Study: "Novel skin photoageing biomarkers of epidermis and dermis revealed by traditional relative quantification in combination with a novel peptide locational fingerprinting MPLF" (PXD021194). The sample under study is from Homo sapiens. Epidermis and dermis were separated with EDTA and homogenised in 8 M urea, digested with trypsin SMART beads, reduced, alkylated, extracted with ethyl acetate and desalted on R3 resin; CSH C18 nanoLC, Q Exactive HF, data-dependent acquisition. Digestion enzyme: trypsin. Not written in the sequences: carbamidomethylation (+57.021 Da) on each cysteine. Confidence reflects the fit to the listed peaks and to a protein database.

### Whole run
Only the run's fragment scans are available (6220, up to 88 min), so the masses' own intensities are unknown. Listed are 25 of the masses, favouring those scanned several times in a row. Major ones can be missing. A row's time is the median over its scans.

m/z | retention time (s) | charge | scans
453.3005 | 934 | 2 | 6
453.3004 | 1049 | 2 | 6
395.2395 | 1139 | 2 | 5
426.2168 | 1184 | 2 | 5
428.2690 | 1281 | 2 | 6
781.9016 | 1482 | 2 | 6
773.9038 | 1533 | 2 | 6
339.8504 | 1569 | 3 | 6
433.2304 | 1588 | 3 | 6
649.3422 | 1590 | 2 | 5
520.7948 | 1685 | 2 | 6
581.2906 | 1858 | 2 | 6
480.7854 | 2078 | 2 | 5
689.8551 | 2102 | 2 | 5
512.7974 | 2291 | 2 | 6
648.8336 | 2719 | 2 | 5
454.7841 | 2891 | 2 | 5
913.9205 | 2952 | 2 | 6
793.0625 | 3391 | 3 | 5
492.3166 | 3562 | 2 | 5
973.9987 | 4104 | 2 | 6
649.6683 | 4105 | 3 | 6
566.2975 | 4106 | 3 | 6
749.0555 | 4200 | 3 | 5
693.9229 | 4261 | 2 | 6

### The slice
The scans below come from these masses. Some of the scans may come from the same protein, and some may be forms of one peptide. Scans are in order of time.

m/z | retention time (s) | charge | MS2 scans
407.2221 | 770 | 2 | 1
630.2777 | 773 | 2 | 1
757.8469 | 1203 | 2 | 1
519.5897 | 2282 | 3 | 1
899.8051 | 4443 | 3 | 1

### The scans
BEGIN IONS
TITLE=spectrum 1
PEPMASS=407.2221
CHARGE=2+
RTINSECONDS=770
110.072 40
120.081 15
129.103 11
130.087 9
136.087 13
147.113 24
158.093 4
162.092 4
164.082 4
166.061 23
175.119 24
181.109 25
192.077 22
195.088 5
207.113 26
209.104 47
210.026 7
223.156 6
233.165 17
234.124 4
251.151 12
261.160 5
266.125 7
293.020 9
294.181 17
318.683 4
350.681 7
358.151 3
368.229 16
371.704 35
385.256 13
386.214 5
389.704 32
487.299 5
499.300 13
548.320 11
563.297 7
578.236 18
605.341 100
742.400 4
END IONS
Putative peptide: AHGLKCK (90%)
Source protein: Aconitate hydratase, mitochondrial (ACO2, Q99798)
Assignments:
y1	147.11
y4	548.32
y5	605.34
y6	742.40
y6^2	371.70
b2	209.10
b3	266.13
y1-H2O	129.10
y1-NH3	130.09
a2	181.11
int(HG)	195.09
imm(H)	110.07

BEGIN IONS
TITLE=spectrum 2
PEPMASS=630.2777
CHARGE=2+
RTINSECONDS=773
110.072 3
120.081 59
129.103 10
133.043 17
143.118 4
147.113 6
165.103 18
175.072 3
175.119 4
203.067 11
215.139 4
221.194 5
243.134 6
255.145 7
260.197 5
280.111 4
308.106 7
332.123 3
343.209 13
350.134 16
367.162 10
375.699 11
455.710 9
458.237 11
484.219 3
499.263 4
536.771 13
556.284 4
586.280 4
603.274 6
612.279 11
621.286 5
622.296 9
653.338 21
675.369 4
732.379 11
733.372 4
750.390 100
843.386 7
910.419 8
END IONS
Putative peptide: SDFCPPGHNTK (99%)
Source protein: Decorin (DCN, P07585)
Assignments:
y1	147.11
y4	499.26
y5	556.28
y6	653.34
y7	750.39
y7^2	375.70
y8	910.42
y8^2	455.71
b2	203.07
b3	350.13
y1-H2O	129.10
y7-H2O	732.38
b3-H2O	332.12
a2	175.07
int(FC-CO)	280.11
int(FC)	308.11
imm(H)	110.07
imm(F)	120.08
imm(C(cam))	133.04

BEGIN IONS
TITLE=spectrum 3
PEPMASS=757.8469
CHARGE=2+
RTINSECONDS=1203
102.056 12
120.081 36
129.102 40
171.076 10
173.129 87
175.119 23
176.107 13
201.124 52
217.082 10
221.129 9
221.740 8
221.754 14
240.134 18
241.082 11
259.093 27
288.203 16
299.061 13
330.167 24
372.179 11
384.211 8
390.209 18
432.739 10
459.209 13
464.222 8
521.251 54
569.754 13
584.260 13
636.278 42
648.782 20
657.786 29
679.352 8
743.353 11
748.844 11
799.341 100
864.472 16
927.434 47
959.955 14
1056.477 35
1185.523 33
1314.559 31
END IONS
Putative peptide: SLEEEKYDMSGAR (99%)
Source protein: Caspase-14 (CASP14, P31944)
Assignments:
y1	175.12
y4	390.21
y5	521.25
y6	636.28
y7	799.34
y8	927.43
y8^2	464.22
y9	1056.48
y10	1185.52
y11	1314.56
y11^2	657.79
b2	201.12
b3	330.17
b4	459.21
y10-H2O^2	584.26
y11-H2O^2	648.78
a2	173.13
precursor-H2O^2	748.84
int(EE-H2O)	241.08
int(EE)	259.09
int(LEE)	372.18
imm(E)	102.06

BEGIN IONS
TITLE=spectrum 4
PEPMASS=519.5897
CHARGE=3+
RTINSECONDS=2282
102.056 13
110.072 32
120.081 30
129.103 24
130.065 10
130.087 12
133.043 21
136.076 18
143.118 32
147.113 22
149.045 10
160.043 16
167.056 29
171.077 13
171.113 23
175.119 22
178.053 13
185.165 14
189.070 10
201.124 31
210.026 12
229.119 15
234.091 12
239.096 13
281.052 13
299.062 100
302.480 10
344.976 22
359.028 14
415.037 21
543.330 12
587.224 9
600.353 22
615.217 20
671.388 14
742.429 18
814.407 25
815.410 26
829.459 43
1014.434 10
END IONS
Putative peptide: CTTDHISAAGPWLK (99%)
Source protein: Aconitate hydratase, mitochondrial (ACO2, Q99798)
Assignments:
y1	147.11
y4	543.33
y5	600.35
y6	671.39
y7	742.43
y8	829.46
b5	615.22
b10	1014.43
y1-H2O	129.10
y1-NH3	130.09
a1	133.04
a2	234.09
a5	587.22
imm(H)	110.07

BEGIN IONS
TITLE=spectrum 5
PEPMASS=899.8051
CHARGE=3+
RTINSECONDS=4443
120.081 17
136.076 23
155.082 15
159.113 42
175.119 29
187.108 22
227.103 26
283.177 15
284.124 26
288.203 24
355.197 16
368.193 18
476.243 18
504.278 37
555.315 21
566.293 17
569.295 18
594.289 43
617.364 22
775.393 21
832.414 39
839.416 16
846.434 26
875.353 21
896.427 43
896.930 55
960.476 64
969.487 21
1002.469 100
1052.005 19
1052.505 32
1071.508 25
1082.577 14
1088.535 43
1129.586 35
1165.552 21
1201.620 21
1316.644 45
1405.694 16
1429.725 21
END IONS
Putative peptide: SVPKEISPDTTLLDLQNNDISELR (90%)
Source protein: Biglycan (BGN, P21810)
Assignments:
y1	175.12
y2	288.20
y4	504.28
y5	617.36
y7	846.43
y8	960.48
y9	1088.54
y10	1201.62
y11	1316.64
y12	1429.73
b2	187.11
y9-NH3	1071.51
b11-H2O^2	569.30
a2	159.11
int(PKE)	355.20
int(PKEIS)	555.32

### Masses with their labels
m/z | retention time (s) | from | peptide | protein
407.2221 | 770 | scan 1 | AHGLKCK | ACO2
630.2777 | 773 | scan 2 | SDFCPPGHNTK | DCN
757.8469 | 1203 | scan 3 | SLEEEKYDMSGAR | CASP14
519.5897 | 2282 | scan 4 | CTTDHISAAGPWLK | ACO2
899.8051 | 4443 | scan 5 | SVPKEISPDTTLLDLQNNDISELR | BGN

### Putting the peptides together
- Scans 1 and 4: 2 peptides of Aconitate hydratase, mitochondrial (ACO2, Q99798). These scans cover residues 405-411 and 592-605 of its 780 residues.